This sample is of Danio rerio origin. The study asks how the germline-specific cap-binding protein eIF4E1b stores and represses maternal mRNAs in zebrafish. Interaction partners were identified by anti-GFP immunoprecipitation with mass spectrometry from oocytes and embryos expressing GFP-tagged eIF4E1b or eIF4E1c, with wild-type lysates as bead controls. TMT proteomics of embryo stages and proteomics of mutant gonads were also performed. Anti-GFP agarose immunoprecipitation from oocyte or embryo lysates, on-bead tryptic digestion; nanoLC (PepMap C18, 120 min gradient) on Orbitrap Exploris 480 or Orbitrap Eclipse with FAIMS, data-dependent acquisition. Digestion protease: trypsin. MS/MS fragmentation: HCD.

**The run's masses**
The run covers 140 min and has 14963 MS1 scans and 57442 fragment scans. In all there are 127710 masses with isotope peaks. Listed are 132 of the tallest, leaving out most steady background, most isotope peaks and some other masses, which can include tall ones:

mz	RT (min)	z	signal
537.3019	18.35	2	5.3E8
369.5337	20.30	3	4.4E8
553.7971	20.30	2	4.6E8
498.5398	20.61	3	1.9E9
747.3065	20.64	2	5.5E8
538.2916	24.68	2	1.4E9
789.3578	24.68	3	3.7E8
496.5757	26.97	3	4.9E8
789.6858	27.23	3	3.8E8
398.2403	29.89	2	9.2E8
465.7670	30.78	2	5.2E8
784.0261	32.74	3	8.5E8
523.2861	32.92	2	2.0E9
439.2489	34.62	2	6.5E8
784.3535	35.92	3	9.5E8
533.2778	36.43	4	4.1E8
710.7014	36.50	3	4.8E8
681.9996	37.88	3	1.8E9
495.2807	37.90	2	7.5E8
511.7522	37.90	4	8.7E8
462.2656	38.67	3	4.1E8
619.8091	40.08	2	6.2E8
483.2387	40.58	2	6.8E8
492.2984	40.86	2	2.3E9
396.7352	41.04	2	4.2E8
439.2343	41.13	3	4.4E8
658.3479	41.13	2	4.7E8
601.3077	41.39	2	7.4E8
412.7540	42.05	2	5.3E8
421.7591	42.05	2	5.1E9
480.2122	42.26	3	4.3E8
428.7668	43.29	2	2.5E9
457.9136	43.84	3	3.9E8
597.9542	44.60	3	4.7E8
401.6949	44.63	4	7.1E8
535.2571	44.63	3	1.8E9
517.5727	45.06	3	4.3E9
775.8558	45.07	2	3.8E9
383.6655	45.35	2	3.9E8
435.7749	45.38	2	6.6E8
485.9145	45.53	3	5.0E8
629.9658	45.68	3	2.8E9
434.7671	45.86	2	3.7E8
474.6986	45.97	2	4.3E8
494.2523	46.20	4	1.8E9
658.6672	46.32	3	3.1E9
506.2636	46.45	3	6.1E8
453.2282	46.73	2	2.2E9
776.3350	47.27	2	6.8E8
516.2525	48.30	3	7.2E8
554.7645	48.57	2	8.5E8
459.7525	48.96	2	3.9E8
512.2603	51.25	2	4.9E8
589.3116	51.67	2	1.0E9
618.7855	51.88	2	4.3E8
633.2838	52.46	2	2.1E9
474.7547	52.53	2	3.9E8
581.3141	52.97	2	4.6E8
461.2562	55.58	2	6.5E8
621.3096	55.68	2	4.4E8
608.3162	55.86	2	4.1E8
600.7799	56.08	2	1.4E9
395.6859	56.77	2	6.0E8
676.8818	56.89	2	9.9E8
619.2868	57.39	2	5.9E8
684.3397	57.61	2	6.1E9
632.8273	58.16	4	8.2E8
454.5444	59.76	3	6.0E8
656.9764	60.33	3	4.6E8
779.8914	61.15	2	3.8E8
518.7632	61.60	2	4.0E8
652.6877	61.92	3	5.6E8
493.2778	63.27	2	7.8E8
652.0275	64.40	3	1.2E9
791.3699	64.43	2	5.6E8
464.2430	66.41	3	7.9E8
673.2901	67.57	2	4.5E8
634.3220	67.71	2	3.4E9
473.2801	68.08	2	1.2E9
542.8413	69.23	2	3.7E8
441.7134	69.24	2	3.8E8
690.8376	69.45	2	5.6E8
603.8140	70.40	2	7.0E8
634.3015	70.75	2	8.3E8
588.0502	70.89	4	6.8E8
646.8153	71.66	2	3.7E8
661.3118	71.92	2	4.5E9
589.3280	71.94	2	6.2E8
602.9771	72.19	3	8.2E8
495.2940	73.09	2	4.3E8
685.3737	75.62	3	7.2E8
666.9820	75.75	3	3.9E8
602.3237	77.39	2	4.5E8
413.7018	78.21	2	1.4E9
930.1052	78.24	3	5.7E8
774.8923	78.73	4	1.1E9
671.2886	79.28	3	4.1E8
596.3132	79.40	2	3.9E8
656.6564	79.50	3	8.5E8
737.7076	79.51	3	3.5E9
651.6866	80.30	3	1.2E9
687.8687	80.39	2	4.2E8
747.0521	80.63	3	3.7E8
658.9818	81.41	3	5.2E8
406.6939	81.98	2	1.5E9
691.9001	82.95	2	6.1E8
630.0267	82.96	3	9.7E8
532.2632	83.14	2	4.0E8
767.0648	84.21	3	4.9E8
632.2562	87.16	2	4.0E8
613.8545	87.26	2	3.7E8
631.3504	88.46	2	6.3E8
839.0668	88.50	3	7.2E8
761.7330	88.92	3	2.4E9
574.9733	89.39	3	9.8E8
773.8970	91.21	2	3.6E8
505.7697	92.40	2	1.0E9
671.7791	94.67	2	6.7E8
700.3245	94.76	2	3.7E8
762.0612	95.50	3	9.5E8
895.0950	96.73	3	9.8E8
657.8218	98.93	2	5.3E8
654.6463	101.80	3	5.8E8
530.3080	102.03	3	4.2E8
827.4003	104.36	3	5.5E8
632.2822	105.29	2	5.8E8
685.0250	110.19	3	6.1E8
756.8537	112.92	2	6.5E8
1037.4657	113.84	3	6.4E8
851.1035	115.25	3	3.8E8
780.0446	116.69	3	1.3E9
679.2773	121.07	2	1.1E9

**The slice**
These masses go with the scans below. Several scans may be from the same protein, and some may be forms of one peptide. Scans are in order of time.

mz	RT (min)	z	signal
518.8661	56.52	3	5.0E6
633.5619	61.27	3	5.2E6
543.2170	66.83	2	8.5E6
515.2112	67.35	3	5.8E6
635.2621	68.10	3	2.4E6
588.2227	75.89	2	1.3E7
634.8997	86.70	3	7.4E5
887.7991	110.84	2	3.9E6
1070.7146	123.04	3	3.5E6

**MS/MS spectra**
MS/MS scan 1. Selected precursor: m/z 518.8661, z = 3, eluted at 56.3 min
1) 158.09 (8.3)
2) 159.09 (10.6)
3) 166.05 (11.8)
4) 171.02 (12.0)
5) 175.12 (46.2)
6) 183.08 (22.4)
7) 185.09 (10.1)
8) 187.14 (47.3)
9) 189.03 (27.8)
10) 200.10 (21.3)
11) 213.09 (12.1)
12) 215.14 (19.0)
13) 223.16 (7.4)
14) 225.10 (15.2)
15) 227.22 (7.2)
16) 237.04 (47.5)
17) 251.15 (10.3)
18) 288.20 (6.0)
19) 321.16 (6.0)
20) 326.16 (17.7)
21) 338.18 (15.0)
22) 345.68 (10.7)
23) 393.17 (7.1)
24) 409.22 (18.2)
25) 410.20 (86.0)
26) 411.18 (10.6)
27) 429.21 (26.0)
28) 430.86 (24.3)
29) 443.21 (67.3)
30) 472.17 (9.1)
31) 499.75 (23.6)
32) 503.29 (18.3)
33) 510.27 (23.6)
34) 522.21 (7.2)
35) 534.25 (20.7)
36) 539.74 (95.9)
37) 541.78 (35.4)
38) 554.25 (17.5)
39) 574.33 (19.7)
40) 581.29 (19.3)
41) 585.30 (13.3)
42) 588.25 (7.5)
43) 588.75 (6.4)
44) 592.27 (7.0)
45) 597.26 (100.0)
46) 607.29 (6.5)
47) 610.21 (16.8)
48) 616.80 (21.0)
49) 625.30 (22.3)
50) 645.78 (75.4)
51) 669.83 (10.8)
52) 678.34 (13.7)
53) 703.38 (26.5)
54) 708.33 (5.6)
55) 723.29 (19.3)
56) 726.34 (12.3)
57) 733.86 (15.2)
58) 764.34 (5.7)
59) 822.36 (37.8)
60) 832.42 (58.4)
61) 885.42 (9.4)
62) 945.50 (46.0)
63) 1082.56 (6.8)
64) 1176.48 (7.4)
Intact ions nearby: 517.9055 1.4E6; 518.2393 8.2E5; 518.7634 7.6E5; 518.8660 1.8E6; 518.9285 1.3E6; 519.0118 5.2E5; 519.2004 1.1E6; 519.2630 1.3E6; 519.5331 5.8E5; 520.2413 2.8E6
Interpreted peaks: 175.12 y1 +R; 288.20 y2 +L; 534.25 y4 +PC[+45.9877]; 345.68 y5(2+) +R; 410.20 y6(2+) +E; 539.74 y9(2+) +GSD; 597.26 y10(2+) +D; 645.78 y11(2+) +P; 430.86 y11(3+); 158.09 y1-NH3; 1176.48 y10-NH3; 588.25 y10-H2O(2+); 588.75 y10-NH3(2+); 237.04 a2; 472.17 internal PDGSD
Rank 1: DC[+45.9877]PDGSDERPC[+45.9877]LR
Estimated probability: 0.90
From: Uncharacterized protein si:dkey-88l16.3 isoform X1 (si:dkey-88l16.3, A0AC58GLH5)
Likely co-fragmented peptide: RHEMPPHIYAITDTAYR [z=4] - 338.18 y2; 409.22 y3; 510.27 y4; 554.25 b4; 625.30 y5; 726.34 y6; 885.42 b7

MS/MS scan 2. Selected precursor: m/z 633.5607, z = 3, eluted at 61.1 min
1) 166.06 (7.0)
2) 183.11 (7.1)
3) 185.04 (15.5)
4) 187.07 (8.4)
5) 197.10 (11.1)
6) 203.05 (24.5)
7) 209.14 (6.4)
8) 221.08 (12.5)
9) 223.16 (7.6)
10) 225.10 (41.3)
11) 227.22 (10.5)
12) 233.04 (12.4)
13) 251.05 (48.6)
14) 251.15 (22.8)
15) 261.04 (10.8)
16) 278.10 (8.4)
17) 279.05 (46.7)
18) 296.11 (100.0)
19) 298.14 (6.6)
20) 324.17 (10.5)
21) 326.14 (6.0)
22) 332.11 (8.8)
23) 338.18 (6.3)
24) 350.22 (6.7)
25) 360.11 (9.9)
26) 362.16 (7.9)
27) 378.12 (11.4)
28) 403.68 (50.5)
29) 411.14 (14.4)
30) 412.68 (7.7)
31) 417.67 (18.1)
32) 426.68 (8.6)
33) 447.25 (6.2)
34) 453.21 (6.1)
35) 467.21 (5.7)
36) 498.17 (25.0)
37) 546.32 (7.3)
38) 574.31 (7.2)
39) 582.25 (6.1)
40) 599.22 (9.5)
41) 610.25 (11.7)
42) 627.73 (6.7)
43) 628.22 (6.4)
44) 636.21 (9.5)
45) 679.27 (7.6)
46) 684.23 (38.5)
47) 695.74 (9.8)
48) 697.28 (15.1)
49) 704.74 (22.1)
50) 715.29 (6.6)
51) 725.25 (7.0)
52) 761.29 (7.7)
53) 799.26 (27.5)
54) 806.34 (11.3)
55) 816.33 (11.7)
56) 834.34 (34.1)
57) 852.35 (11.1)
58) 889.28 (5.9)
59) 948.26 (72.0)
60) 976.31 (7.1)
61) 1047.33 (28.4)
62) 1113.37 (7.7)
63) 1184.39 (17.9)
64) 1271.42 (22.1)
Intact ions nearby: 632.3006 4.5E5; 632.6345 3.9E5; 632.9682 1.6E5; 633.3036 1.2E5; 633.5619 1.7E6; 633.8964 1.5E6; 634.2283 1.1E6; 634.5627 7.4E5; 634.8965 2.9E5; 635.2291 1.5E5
Interpreted peaks: 296.11 y2 +C[+45.9877]K; 411.14 y3 +D; 498.17 y4 +S; 684.23 y6 +GE; 799.26 y7 +D; 948.26 y8 +C[+45.9877]; 1047.33 y9 +V; 1184.39 y10 +H; 1271.42 y11 +S; 636.21 y11(2+); 704.74 y12(2+) +H; 761.29 y13(2+) +L; 279.05 b2 +EC[+45.9877]; 378.12 b3 +V; 715.29 b6 +LHS; 852.35 b7 +H; 426.68 b7(2+); 278.10 y2-H2O; 695.74 y12-H2O(2+); 261.04 b2-H2O; 360.11 b3-H2O; 610.25 b5-H2O; 697.28 b6-H2O; 834.34 b7-H2O; 417.67 b7-H2O(2+); 467.21 b8-H2O(2+); 599.22 b10-H2O(2+); 627.73 b11-H2O(2+); 251.05 a2; 187.07 internal GE; 197.10 internal HS-CO; 223.16 internal LH-CO; 225.10 internal HS; 251.15 internal LH; 324.17 internal SHV; 332.11 internal ESD; 338.18 internal LHS; 350.22 internal VLH; 362.16 internal C[+45.9877]VL
Rank 1: EC[+45.9877]VLHSHVC[+45.9877]DGESDC[+45.9877]K
Estimated probability: 0.90
From: Uncharacterized protein si:dkey-88l16.3 isoform X1 (si:dkey-88l16.3, A0AC58GLH5)

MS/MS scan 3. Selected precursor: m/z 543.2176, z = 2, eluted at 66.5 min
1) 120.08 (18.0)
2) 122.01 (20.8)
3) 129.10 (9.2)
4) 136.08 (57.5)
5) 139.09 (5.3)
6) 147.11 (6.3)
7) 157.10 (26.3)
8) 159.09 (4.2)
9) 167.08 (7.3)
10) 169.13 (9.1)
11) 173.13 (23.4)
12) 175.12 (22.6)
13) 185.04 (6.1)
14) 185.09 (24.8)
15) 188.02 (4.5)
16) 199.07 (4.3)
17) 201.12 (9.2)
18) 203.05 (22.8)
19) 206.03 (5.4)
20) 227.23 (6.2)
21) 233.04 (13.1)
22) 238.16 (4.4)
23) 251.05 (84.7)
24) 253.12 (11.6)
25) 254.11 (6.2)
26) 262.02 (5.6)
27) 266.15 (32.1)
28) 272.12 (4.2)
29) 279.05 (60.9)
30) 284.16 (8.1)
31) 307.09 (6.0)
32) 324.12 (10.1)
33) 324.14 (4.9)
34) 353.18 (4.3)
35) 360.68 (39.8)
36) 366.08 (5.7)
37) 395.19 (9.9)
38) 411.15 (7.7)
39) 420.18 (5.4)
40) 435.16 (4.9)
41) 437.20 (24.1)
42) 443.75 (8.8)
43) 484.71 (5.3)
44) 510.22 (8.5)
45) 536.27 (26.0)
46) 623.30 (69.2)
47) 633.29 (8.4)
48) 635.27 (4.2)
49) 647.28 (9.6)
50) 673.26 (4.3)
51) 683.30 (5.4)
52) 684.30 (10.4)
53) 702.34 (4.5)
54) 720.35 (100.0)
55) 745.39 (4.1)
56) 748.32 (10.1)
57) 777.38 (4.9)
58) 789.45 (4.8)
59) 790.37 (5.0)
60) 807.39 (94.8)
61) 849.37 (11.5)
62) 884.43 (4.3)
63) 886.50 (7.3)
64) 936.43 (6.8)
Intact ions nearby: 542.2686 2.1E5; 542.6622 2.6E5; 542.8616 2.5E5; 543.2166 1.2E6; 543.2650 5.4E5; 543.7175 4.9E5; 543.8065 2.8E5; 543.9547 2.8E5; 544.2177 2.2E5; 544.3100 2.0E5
Interpreted peaks: 175.12 y1 +R; 324.12 y2 +C[+45.9877]; 437.20 y3 +L; 536.27 y4 +V; 623.30 y5 +S; 720.35 y6 +P; 360.68 y6(2+); 807.39 y7 +S; 936.43 y8 +E; 279.05 b2 +C[+45.9877]E; 366.08 b3 +S; 307.09 y2-NH3; 420.18 y3-NH3; 702.34 y6-H2O; 790.37 y7-NH3; 395.19 y7-H2O(2+); 122.01 a1; 251.05 a2; 157.10 internal SP-CO; 167.08 internal SP-H2O; 185.09 internal SP; 254.11 internal SPS-H2O; 266.15 internal PSV-H2O; 272.12 internal SPS; 284.16 internal PSV
Rank 1: C[+45.9877]ESPSVLC[+45.9877]R
Estimated probability: 0.90
From: Uncharacterized protein si:dkey-88l16.3 isoform X1 (si:dkey-88l16.3, A0AC58GLH5)

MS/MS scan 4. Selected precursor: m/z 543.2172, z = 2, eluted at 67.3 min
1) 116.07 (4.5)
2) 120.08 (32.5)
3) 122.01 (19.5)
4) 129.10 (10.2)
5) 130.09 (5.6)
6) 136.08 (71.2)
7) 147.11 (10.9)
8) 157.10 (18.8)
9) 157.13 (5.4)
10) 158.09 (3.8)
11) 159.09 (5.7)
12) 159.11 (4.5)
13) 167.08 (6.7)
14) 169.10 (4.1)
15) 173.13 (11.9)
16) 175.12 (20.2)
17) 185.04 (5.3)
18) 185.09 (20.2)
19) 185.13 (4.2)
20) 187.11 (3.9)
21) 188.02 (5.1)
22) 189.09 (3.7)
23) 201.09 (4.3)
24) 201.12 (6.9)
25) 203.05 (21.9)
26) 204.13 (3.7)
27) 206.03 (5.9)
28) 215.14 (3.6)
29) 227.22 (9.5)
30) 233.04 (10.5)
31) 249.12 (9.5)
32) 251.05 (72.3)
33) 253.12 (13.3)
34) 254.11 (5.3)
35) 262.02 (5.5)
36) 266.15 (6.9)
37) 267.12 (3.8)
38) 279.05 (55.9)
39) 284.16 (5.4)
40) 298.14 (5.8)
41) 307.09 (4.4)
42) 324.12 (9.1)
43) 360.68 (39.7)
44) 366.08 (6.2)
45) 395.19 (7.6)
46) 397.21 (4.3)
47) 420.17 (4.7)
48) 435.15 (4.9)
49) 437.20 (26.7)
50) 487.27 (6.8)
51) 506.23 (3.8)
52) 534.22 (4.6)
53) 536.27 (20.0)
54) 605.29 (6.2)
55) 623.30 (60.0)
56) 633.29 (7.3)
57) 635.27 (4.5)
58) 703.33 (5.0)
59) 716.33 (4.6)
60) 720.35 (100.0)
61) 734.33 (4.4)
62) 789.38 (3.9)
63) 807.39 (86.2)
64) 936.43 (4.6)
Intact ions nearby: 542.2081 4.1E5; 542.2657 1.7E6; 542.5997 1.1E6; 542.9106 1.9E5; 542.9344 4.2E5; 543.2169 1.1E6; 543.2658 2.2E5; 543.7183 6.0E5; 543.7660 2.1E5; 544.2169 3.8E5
The same precursor as scan 3. The peaks in common include that scan's y2, y3, y4, y5, y6, y6(2+), y7 and y8.
Interpreted peaks: 175.12 y1 +R; 324.12 y2 +C[+45.9877]; 437.20 y3 +L; 536.27 y4 +V; 623.30 y5 +S; 720.35 y6 +P; 360.68 y6(2+); 807.39 y7 +S; 936.43 y8 +E; 279.05 b2 +C[+45.9877]E; 366.08 b3 +S; 158.09 y1-NH3; 307.09 y2-NH3; 420.17 y3-NH3; 605.29 y5-H2O; 703.33 y6-NH3; 789.38 y7-H2O; 395.19 y7-H2O(2+); 122.01 a1; 251.05 a2; 157.10 internal SP-CO; 159.11 internal SV-CO; 167.08 internal SP-H2O; 169.10 internal SV-H2O; 185.09 internal SP; 187.11 internal SV; 266.15 internal PSV-H2O; 284.16 internal PSV
Rank 1: C[+45.9877]ESPSVLC[+45.9877]R
Estimated probability: 0.90
From: Uncharacterized protein si:dkey-88l16.3 isoform X1 (si:dkey-88l16.3, A0AC58GLH5)

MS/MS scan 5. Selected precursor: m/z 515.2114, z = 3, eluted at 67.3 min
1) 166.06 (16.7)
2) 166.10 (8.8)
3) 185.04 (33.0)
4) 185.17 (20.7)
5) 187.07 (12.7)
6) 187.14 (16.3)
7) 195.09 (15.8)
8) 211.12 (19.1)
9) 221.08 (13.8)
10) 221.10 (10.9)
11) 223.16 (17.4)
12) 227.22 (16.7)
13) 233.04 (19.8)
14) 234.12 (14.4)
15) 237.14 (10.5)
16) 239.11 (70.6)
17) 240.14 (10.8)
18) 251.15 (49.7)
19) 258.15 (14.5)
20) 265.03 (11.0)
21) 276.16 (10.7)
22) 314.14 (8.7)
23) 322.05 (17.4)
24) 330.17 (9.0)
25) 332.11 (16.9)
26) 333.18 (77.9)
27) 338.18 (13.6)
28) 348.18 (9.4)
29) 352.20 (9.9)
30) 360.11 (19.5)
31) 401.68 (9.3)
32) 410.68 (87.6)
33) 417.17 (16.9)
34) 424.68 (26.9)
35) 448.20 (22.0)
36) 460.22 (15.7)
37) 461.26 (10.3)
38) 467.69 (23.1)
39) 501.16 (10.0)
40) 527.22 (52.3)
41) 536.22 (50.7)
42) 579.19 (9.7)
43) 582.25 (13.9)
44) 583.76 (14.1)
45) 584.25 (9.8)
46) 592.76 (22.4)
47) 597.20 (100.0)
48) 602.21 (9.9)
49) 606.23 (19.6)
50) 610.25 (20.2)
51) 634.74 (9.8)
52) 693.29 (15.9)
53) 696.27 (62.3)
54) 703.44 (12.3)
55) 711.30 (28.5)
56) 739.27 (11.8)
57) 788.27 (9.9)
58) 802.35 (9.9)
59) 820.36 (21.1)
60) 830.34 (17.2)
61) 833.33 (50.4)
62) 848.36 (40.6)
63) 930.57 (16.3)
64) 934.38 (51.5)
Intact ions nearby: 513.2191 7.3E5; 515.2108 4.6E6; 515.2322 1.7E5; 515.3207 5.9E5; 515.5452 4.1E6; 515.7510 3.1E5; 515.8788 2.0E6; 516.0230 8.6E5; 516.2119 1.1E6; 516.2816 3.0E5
Interpreted peaks: 276.16 y2 +EK; 333.18 y3 +G; 448.20 y4 +D; 597.20 y5 +C[+45.9877]; 696.27 y6 +V; 833.33 y7 +H; 417.17 y7(2+); 934.38 y8 +T; 467.69 y8(2+); 536.22 y9(2+) +H; 592.76 y10(2+) +L; 360.11 b3 +[-17.0265]-QC[+45.9877]V; 610.25 b5 +LH; 711.30 b6 +T; 848.36 b7 +H; 424.68 b7(2+); 606.23 b10(2+) +VC[+45.9877]D; 634.74 b11(2+) +G; 258.15 y2-H2O; 579.19 y5-H2O; 527.22 y9-H2O(2+); 583.76 y10-H2O(2+); 584.25 y10-NH3(2+); 693.29 b6-H2O; 830.34 b7-H2O; 233.04 a2; 332.11 a3; 582.25 a5; 820.36 a7; 187.07 internal GE; 211.12 internal HT-CO; 221.10 internal HT-H2O; 223.16 internal LH-CO; 237.14 internal HV; 239.11 internal HT; 251.15 internal LH; 265.03 internal C[+45.9877]D; 322.05 internal C[+45.9877]DG; 338.18 internal THV; 352.20 internal LHT; 501.16 internal HVC[+45.9877]D
Rank 1: [-17.0265]-QC[+45.9877]VLHTHVC[+45.9877]DGEK
Estimated probability: 0.90
From: Uncharacterized protein si:dkey-88l16.3 isoform X1 (si:dkey-88l16.3, A0AC58GLH5)

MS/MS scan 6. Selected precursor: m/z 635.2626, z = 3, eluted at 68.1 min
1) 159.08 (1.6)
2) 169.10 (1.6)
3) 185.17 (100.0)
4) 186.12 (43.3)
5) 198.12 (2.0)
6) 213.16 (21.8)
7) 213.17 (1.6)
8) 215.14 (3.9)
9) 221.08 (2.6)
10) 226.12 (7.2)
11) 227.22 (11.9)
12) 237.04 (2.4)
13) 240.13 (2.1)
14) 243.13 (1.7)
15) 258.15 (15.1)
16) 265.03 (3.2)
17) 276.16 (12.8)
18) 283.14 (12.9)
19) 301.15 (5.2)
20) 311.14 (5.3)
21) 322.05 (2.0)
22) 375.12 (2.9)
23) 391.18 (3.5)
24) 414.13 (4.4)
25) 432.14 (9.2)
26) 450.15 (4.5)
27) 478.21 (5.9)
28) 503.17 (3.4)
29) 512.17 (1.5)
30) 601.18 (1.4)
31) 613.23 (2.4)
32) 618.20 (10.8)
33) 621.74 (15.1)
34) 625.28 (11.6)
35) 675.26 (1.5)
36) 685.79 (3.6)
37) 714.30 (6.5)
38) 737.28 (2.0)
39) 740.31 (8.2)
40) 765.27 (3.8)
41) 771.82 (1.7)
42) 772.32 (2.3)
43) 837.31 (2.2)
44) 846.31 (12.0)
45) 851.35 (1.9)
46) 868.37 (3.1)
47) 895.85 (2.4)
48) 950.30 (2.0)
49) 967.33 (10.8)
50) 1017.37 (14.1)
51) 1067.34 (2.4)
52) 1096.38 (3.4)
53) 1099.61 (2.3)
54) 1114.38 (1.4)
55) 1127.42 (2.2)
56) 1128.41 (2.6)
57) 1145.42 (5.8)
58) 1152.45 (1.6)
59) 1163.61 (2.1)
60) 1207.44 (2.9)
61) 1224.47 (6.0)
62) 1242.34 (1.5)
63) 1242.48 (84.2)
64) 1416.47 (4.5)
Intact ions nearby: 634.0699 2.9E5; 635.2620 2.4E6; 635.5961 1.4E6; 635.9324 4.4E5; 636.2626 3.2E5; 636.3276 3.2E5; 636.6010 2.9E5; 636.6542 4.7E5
Interpreted peaks: 276.16 y2 +EK; 391.18 y3 +D; 478.21 y4 +S; 625.28 y5 +F; 740.31 y6 +D; 868.37 y7 +Q; 1017.37 y8 +C[+45.9877]; 1145.42 y9 +Q; 1242.48 y10 +P; 621.74 y10(2+); 685.79 y11(2+) +K; 714.30 y12(2+) +G; 771.82 y13(2+) +D; 846.31 y14(2+) +C[+45.9877]; 895.85 y15(2+) +V; 213.16 b2 +LV; 258.15 y2-H2O; 1127.42 y9-H2O; 1128.41 y9-NH3; 1224.47 y10-H2O; 613.23 y10-NH3(2+); 837.31 y14-H2O(2+); 185.17 a2; 186.12 internal GK; 198.12 internal PQ-CO; 226.12 internal PQ; 237.04 internal C[+45.9877]D-CO; 265.03 internal C[+45.9877]D; 301.15 internal DGK; 322.05 internal C[+45.9877]DG; 375.12 internal PQC[+45.9877]; 450.15 internal C[+45.9877]DGK; 503.17 internal PQC[+45.9877]Q; 618.20 internal PQC[+45.9877]QD; 765.27 internal PQC[+45.9877]QDF; 772.32 y13(2+) iso1
Rank 1: LVC[+45.9877]DGKPQC[+45.9877]QDFSDEK
Estimated probability: 0.90
From: Uncharacterized protein si:dkey-88l16.3 isoform X1 (si:dkey-88l16.3, A0AC58GLH5)

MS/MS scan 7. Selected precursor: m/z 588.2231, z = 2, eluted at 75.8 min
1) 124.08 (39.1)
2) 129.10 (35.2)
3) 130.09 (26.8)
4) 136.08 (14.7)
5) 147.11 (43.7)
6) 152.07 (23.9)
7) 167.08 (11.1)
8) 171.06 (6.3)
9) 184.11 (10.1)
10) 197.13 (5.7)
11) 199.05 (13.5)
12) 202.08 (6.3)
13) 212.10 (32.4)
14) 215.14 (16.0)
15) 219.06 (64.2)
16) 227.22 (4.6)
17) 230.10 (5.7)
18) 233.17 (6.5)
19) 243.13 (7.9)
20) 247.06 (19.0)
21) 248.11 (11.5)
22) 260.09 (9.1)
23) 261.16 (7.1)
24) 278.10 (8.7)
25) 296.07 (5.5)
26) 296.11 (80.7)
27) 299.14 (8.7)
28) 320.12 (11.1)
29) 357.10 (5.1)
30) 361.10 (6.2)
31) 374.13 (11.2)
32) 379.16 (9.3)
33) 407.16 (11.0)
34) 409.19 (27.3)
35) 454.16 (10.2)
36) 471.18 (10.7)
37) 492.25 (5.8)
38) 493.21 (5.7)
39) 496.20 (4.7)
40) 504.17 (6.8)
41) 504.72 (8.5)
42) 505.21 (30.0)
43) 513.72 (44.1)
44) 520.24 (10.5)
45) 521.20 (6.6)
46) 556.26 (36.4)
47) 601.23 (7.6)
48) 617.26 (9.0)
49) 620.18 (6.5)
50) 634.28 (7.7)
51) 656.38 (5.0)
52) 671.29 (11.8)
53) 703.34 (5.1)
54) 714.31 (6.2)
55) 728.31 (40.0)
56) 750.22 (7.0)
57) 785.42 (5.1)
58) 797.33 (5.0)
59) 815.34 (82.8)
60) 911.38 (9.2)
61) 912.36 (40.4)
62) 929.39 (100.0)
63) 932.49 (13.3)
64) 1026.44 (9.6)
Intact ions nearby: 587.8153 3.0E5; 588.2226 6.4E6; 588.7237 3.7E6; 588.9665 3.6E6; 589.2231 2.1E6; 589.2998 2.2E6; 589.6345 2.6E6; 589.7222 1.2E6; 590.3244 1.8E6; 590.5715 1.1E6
Interpreted peaks: 147.11 y1 +K; 296.11 y2 +C[+45.9877]; 409.19 y3 +L; 556.26 y4 +F; 671.29 y5 +D; 728.31 y6 +G; 815.34 y7 +S; 929.39 y8 +N; 1026.44 y9 +P; 513.72 y9(2+); 247.06 b2 +C[+45.9877]P; 361.10 b3 +N; 620.18 b6 +SGD; 129.10 y1-H2O; 130.09 y1-NH3; 278.10 y2-H2O; 797.33 y7-H2O; 911.38 y8-H2O; 912.36 y8-NH3; 504.72 y9-H2O(2+); 505.21 y9-NH3(2+); 750.22 b7-NH3; 219.06 a2; 184.11 internal PN-CO; 202.08 internal NS; 212.10 internal PN; 233.17 internal FL-CO; 260.09 internal SGD; 261.16 internal FL; 299.14 internal PNS; 320.12 internal GDF; 374.13 internal NSGD; 407.16 internal SGDF; 471.18 internal PNSGD
Rank 1: C[+45.9877]PNSGDFLC[+45.9877]K
Estimated probability: 0.90
From: Uncharacterized protein si:dkey-88l16.3 isoform X1 (si:dkey-88l16.3, A0AC58GLH5)

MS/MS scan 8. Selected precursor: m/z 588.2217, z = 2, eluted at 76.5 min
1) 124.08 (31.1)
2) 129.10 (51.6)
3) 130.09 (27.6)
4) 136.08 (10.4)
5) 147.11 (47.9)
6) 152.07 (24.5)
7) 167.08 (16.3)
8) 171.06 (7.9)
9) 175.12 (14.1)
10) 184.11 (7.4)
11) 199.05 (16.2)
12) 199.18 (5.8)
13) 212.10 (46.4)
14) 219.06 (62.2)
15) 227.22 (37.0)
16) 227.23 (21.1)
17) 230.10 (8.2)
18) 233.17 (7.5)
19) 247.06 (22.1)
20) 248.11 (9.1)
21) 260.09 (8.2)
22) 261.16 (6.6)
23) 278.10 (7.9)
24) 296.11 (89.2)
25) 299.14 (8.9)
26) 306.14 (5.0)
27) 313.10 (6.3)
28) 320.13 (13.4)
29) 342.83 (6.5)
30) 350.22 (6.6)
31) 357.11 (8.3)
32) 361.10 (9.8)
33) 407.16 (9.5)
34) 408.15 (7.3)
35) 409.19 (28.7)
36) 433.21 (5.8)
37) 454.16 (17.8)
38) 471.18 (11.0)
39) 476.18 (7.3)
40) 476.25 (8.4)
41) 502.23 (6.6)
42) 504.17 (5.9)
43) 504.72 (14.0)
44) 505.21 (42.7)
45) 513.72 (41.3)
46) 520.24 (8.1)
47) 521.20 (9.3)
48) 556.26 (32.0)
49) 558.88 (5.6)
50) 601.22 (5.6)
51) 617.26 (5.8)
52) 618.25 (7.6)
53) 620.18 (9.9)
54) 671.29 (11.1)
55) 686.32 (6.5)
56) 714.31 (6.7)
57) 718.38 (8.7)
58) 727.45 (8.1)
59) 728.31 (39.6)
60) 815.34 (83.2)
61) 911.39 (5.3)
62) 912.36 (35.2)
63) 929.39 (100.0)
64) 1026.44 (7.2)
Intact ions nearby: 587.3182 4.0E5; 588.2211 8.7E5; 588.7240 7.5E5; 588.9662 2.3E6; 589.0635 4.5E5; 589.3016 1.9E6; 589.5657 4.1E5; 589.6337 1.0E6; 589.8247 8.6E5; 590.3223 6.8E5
Same precursor as scan 7. Recurring here: scan 7's y3, y4, y5, y6, y7, y8, y9 and y9(2+).
Interpreted peaks: 147.11 y1 +K; 296.11 y2 +C[+45.9877]; 409.19 y3 +L; 556.26 y4 +F; 671.29 y5 +D; 728.31 y6 +G; 815.34 y7 +S; 929.39 y8 +N; 1026.44 y9 +P; 513.72 y9(2+); 247.06 b2 +C[+45.9877]P; 361.10 b3 +N; 620.18 b6 +SGD; 129.10 y1-H2O; 130.09 y1-NH3; 278.10 y2-H2O; 912.36 y8-NH3; 504.72 y9-H2O(2+); 505.21 y9-NH3(2+); 219.06 a2; 184.11 internal PN-CO; 212.10 internal PN; 233.17 internal FL-CO; 260.09 internal SGD; 261.16 internal FL; 299.14 internal PNS; 320.13 internal GDF; 407.16 internal SGDF; 433.21 internal GDFL; 471.18 internal PNSGD; 618.25 internal PNSGDF
Rank 1: C[+45.9877]PNSGDFLC[+45.9877]K
Estimated probability: 0.90
From: Uncharacterized protein si:dkey-88l16.3 isoform X1 (si:dkey-88l16.3, A0AC58GLH5)

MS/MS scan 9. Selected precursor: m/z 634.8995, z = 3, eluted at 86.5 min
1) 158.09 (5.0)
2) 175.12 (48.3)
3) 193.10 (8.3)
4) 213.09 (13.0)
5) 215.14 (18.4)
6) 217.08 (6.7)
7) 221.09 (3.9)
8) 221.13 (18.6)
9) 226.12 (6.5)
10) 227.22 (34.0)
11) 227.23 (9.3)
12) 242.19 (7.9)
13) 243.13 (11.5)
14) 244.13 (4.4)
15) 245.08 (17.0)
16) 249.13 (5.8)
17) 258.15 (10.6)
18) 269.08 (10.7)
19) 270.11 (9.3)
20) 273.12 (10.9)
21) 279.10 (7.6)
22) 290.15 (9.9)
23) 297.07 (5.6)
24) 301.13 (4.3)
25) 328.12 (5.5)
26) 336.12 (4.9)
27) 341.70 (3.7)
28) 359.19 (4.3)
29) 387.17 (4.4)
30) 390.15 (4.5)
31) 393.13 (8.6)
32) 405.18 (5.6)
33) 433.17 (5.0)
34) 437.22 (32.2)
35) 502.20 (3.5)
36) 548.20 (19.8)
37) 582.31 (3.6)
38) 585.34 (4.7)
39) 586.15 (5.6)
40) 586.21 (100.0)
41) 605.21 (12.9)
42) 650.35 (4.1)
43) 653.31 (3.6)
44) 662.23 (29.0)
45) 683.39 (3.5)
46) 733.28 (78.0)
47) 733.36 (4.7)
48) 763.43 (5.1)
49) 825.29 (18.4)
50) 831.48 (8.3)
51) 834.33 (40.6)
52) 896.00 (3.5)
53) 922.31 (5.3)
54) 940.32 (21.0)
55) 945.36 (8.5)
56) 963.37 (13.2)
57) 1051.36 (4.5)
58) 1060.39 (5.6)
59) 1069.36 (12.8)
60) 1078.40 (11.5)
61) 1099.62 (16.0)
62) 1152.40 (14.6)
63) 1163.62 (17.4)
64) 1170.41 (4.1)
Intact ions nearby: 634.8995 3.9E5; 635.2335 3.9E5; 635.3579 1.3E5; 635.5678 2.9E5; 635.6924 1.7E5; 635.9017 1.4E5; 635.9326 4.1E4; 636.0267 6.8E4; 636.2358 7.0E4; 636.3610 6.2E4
Interpreted peaks: 175.12 y1 +R; 290.15 y2 +D; 437.22 y3 +F; 586.21 y4 +C[+45.9877]; 733.28 y5 +F; 834.33 y6 +T; 963.37 y7 +E; 1078.40 y8 +D; 244.13 b2 +KD; 393.13 b3 +C[+45.9877]; 605.21 b5 +PD; 662.23 b6 +G; 825.29 b7 +Y; 940.32 b8 +D; 1069.36 b9 +E; 1170.41 b10 +T; 158.09 y1-NH3; 273.12 y2-NH3; 945.36 y7-H2O; 1060.39 y8-H2O; 226.12 b2-H2O; 922.31 b8-H2O; 1051.36 b9-H2O; 1152.40 b10-H2O; 193.10 internal GY-CO; 213.09 internal PD; 217.08 internal DE-CO; 221.09 internal GY; 221.13 internal TF-CO; 245.08 internal DE; 249.13 internal TF; 269.08 internal FC[+45.9877]-CO; 270.11 internal PDG; 279.10 internal YD; 297.07 internal FC[+45.9877]; 336.12 internal DGY; 433.17 internal PDGY; 548.20 internal PDGYD
Rank 1: KDC[+45.9877]PDGYDETFC[+45.9877]FDR
Estimated probability: 0.90
From: Uncharacterized protein si:dkey-88l16.3 isoform X1 (si:dkey-88l16.3, A0AC58GLH5)

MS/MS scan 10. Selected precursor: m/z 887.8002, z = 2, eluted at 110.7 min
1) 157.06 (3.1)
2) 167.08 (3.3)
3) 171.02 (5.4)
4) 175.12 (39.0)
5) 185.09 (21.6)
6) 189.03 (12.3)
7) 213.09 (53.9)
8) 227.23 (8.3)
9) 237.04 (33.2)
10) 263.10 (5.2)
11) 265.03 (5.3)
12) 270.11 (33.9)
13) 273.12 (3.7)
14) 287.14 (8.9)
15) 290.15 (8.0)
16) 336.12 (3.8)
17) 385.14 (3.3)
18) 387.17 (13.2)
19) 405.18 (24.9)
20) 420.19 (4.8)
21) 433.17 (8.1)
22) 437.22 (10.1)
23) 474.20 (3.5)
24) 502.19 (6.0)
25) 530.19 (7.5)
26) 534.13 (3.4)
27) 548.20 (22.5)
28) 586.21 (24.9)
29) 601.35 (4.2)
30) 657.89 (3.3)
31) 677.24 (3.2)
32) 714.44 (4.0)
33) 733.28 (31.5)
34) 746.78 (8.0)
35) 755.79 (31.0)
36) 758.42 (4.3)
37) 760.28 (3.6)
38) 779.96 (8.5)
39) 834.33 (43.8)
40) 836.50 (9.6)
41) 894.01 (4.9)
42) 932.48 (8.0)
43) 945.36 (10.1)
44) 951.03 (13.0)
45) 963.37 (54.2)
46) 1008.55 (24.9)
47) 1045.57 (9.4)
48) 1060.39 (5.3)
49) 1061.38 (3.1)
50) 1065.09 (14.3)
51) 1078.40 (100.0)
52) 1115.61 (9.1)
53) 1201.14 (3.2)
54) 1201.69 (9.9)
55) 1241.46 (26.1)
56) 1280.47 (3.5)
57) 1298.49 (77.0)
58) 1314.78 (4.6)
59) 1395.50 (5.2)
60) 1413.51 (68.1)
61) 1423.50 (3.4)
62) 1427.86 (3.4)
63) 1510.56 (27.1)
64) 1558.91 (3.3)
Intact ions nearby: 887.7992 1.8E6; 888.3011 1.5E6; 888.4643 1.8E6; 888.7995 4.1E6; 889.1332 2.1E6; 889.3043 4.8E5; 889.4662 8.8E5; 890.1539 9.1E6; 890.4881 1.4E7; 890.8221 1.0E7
Compared with scan 9, this peptide measures about 128.09 Da lighter. The peaks in common include scan 9's y1, y2, y3, y4, y5, y6, y7 and y8. Moved by the same mass: scan 9's b3 to 265.03 (b2 here), b6 to 534.13 (b5 here).
Interpreted peaks: 175.12 y1 +R; 290.15 y2 +D; 437.22 y3 +F; 586.21 y4 +C[+45.9877]; 733.28 y5 +F; 834.33 y6 +T; 963.37 y7 +E; 1078.40 y8 +D; 1241.46 y9 +Y; 1298.49 y10 +G; 1413.51 y11 +D; 1510.56 y12 +P; 755.79 y12(2+); 265.03 b2 +DC[+45.9877]; 534.13 b5 +PDG; 273.12 y2-NH3; 420.19 y3-NH3; 945.36 y7-H2O; 1060.39 y8-H2O; 1061.38 y8-NH3; 1280.47 y10-H2O; 1395.50 y11-H2O; 746.78 y12-H2O(2+); 237.04 a2; 185.09 internal PD-CO; 213.09 internal PD; 263.10 internal FD; 270.11 internal PDG; 336.12 internal DGY; 433.17 internal PDGY; 548.20 internal PDGYD; 677.24 internal PDGYDE
Rank 1: DC[+45.9877]PDGYDETFC[+45.9877]FDR
Estimated probability: 0.90
From: Uncharacterized protein si:dkey-88l16.3 isoform X1 (si:dkey-88l16.3, A0AC58GLH5)

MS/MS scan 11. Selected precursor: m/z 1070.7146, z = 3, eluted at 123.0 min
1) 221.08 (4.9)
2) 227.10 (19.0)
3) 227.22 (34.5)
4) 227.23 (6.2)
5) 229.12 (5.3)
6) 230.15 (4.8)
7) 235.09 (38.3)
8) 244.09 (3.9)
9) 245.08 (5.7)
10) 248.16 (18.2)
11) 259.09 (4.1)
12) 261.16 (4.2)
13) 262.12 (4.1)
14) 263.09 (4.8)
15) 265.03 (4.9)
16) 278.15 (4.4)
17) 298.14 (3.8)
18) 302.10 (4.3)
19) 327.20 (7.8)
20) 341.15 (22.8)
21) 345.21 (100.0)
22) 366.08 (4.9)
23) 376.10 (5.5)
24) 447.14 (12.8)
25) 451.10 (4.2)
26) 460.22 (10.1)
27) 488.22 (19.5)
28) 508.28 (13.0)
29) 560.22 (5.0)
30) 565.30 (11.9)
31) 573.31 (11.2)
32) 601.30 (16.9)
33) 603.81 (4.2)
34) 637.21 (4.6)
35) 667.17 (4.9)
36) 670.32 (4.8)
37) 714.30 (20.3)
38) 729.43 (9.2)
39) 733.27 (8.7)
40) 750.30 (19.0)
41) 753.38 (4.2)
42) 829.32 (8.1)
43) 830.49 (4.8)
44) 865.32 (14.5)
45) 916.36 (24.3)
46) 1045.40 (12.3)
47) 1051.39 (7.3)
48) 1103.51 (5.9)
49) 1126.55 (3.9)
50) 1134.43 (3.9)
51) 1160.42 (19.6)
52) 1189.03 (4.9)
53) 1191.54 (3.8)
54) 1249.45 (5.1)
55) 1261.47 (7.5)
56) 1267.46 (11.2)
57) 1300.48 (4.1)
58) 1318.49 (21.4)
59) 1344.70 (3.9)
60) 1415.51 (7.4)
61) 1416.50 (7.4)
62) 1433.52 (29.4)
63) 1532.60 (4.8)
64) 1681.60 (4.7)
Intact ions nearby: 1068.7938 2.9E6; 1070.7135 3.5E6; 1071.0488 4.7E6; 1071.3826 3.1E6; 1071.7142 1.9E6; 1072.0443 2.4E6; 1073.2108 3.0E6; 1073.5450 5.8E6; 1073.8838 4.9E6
Interpreted peaks: 248.16 y2 +TK; 345.21 y3 +P; 508.28 y4 +Y; 565.30 y5 +G; 714.30 y6 +C[+45.9877]; 829.32 y7 +D; 916.36 y8 +S; 1045.40 y9 +E; 1160.42 y10 +D; 1261.47 y11 +T; 1318.49 y12 +G; 1433.52 y13 +D; 1532.60 y14 +V; 1681.60 y15 +C[+45.9877]; 263.09 b2 +C[+45.9877]I; 750.30 b6; 230.15 y2-H2O; 327.20 y3-H2O; 1300.48 y12-H2O; 1415.51 y13-H2O; 1416.50 y13-NH3; 245.08 b2-H2O; 733.27 b6-NH3; 235.09 a2; 227.10 internal PE; 244.09 internal EN; 261.16 internal FL; 262.12 internal NF; 265.03 internal C[+45.9877]D; 302.10 internal DGE; 341.15 internal PEN; 366.08 internal TDC[+45.9877]; 447.14 internal DESD; 451.10 internal C[+45.9877]DGE; 488.22 internal PENF; 601.30 internal PENFL
Rank 1: C[+45.9877]IPENFLC[+45.9877]DGETDC[+45.9877]VDGTDESDC[+45.9877]GYPTK
Estimated probability: 0.90
From: Uncharacterized protein si:dkey-88l16.3 isoform X1 (si:dkey-88l16.3, A0AC58GLH5)

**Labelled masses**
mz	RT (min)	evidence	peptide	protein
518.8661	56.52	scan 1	DC[+45.9877]PDGSDERPC[+45.9877]LR	si:dkey-88l16.3
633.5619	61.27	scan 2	EC[+45.9877]VLHSHVC[+45.9877]DGESDC[+45.9877]K	si:dkey-88l16.3
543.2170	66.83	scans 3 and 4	C[+45.9877]ESPSVLC[+45.9877]R	si:dkey-88l16.3
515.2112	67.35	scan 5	[-17.0265]-QC[+45.9877]VLHTHVC[+45.9877]DGEK	si:dkey-88l16.3
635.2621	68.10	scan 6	LVC[+45.9877]DGKPQC[+45.9877]QDFSDEK	si:dkey-88l16.3
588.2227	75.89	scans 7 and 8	C[+45.9877]PNSGDFLC[+45.9877]K	si:dkey-88l16.3
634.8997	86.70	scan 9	KDC[+45.9877]PDGYDETFC[+45.9877]FDR	si:dkey-88l16.3
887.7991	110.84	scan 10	DC[+45.9877]PDGYDETFC[+45.9877]FDR	si:dkey-88l16.3
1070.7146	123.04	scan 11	C[+45.9877]IPENFLC[+45.9877]DGETDC[+45.9877]VDGTDESDC[+45.9877]GYPTK	si:dkey-88l16.3

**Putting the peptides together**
- Scans 1, 2, 3, 4, 5, 6, 7, 8, 9, 10 and 11: 9 peptides of Uncharacterized protein si:dkey-88l16.3 isoform X1 (si:dkey-88l16.3, A0AC58GLH5). These scans cover residues 2183-2195, 2260-2275, 2305-2320, 2339-2366, 2370-2378, 2394-2418 and 2472-2484 of its 3896 residues.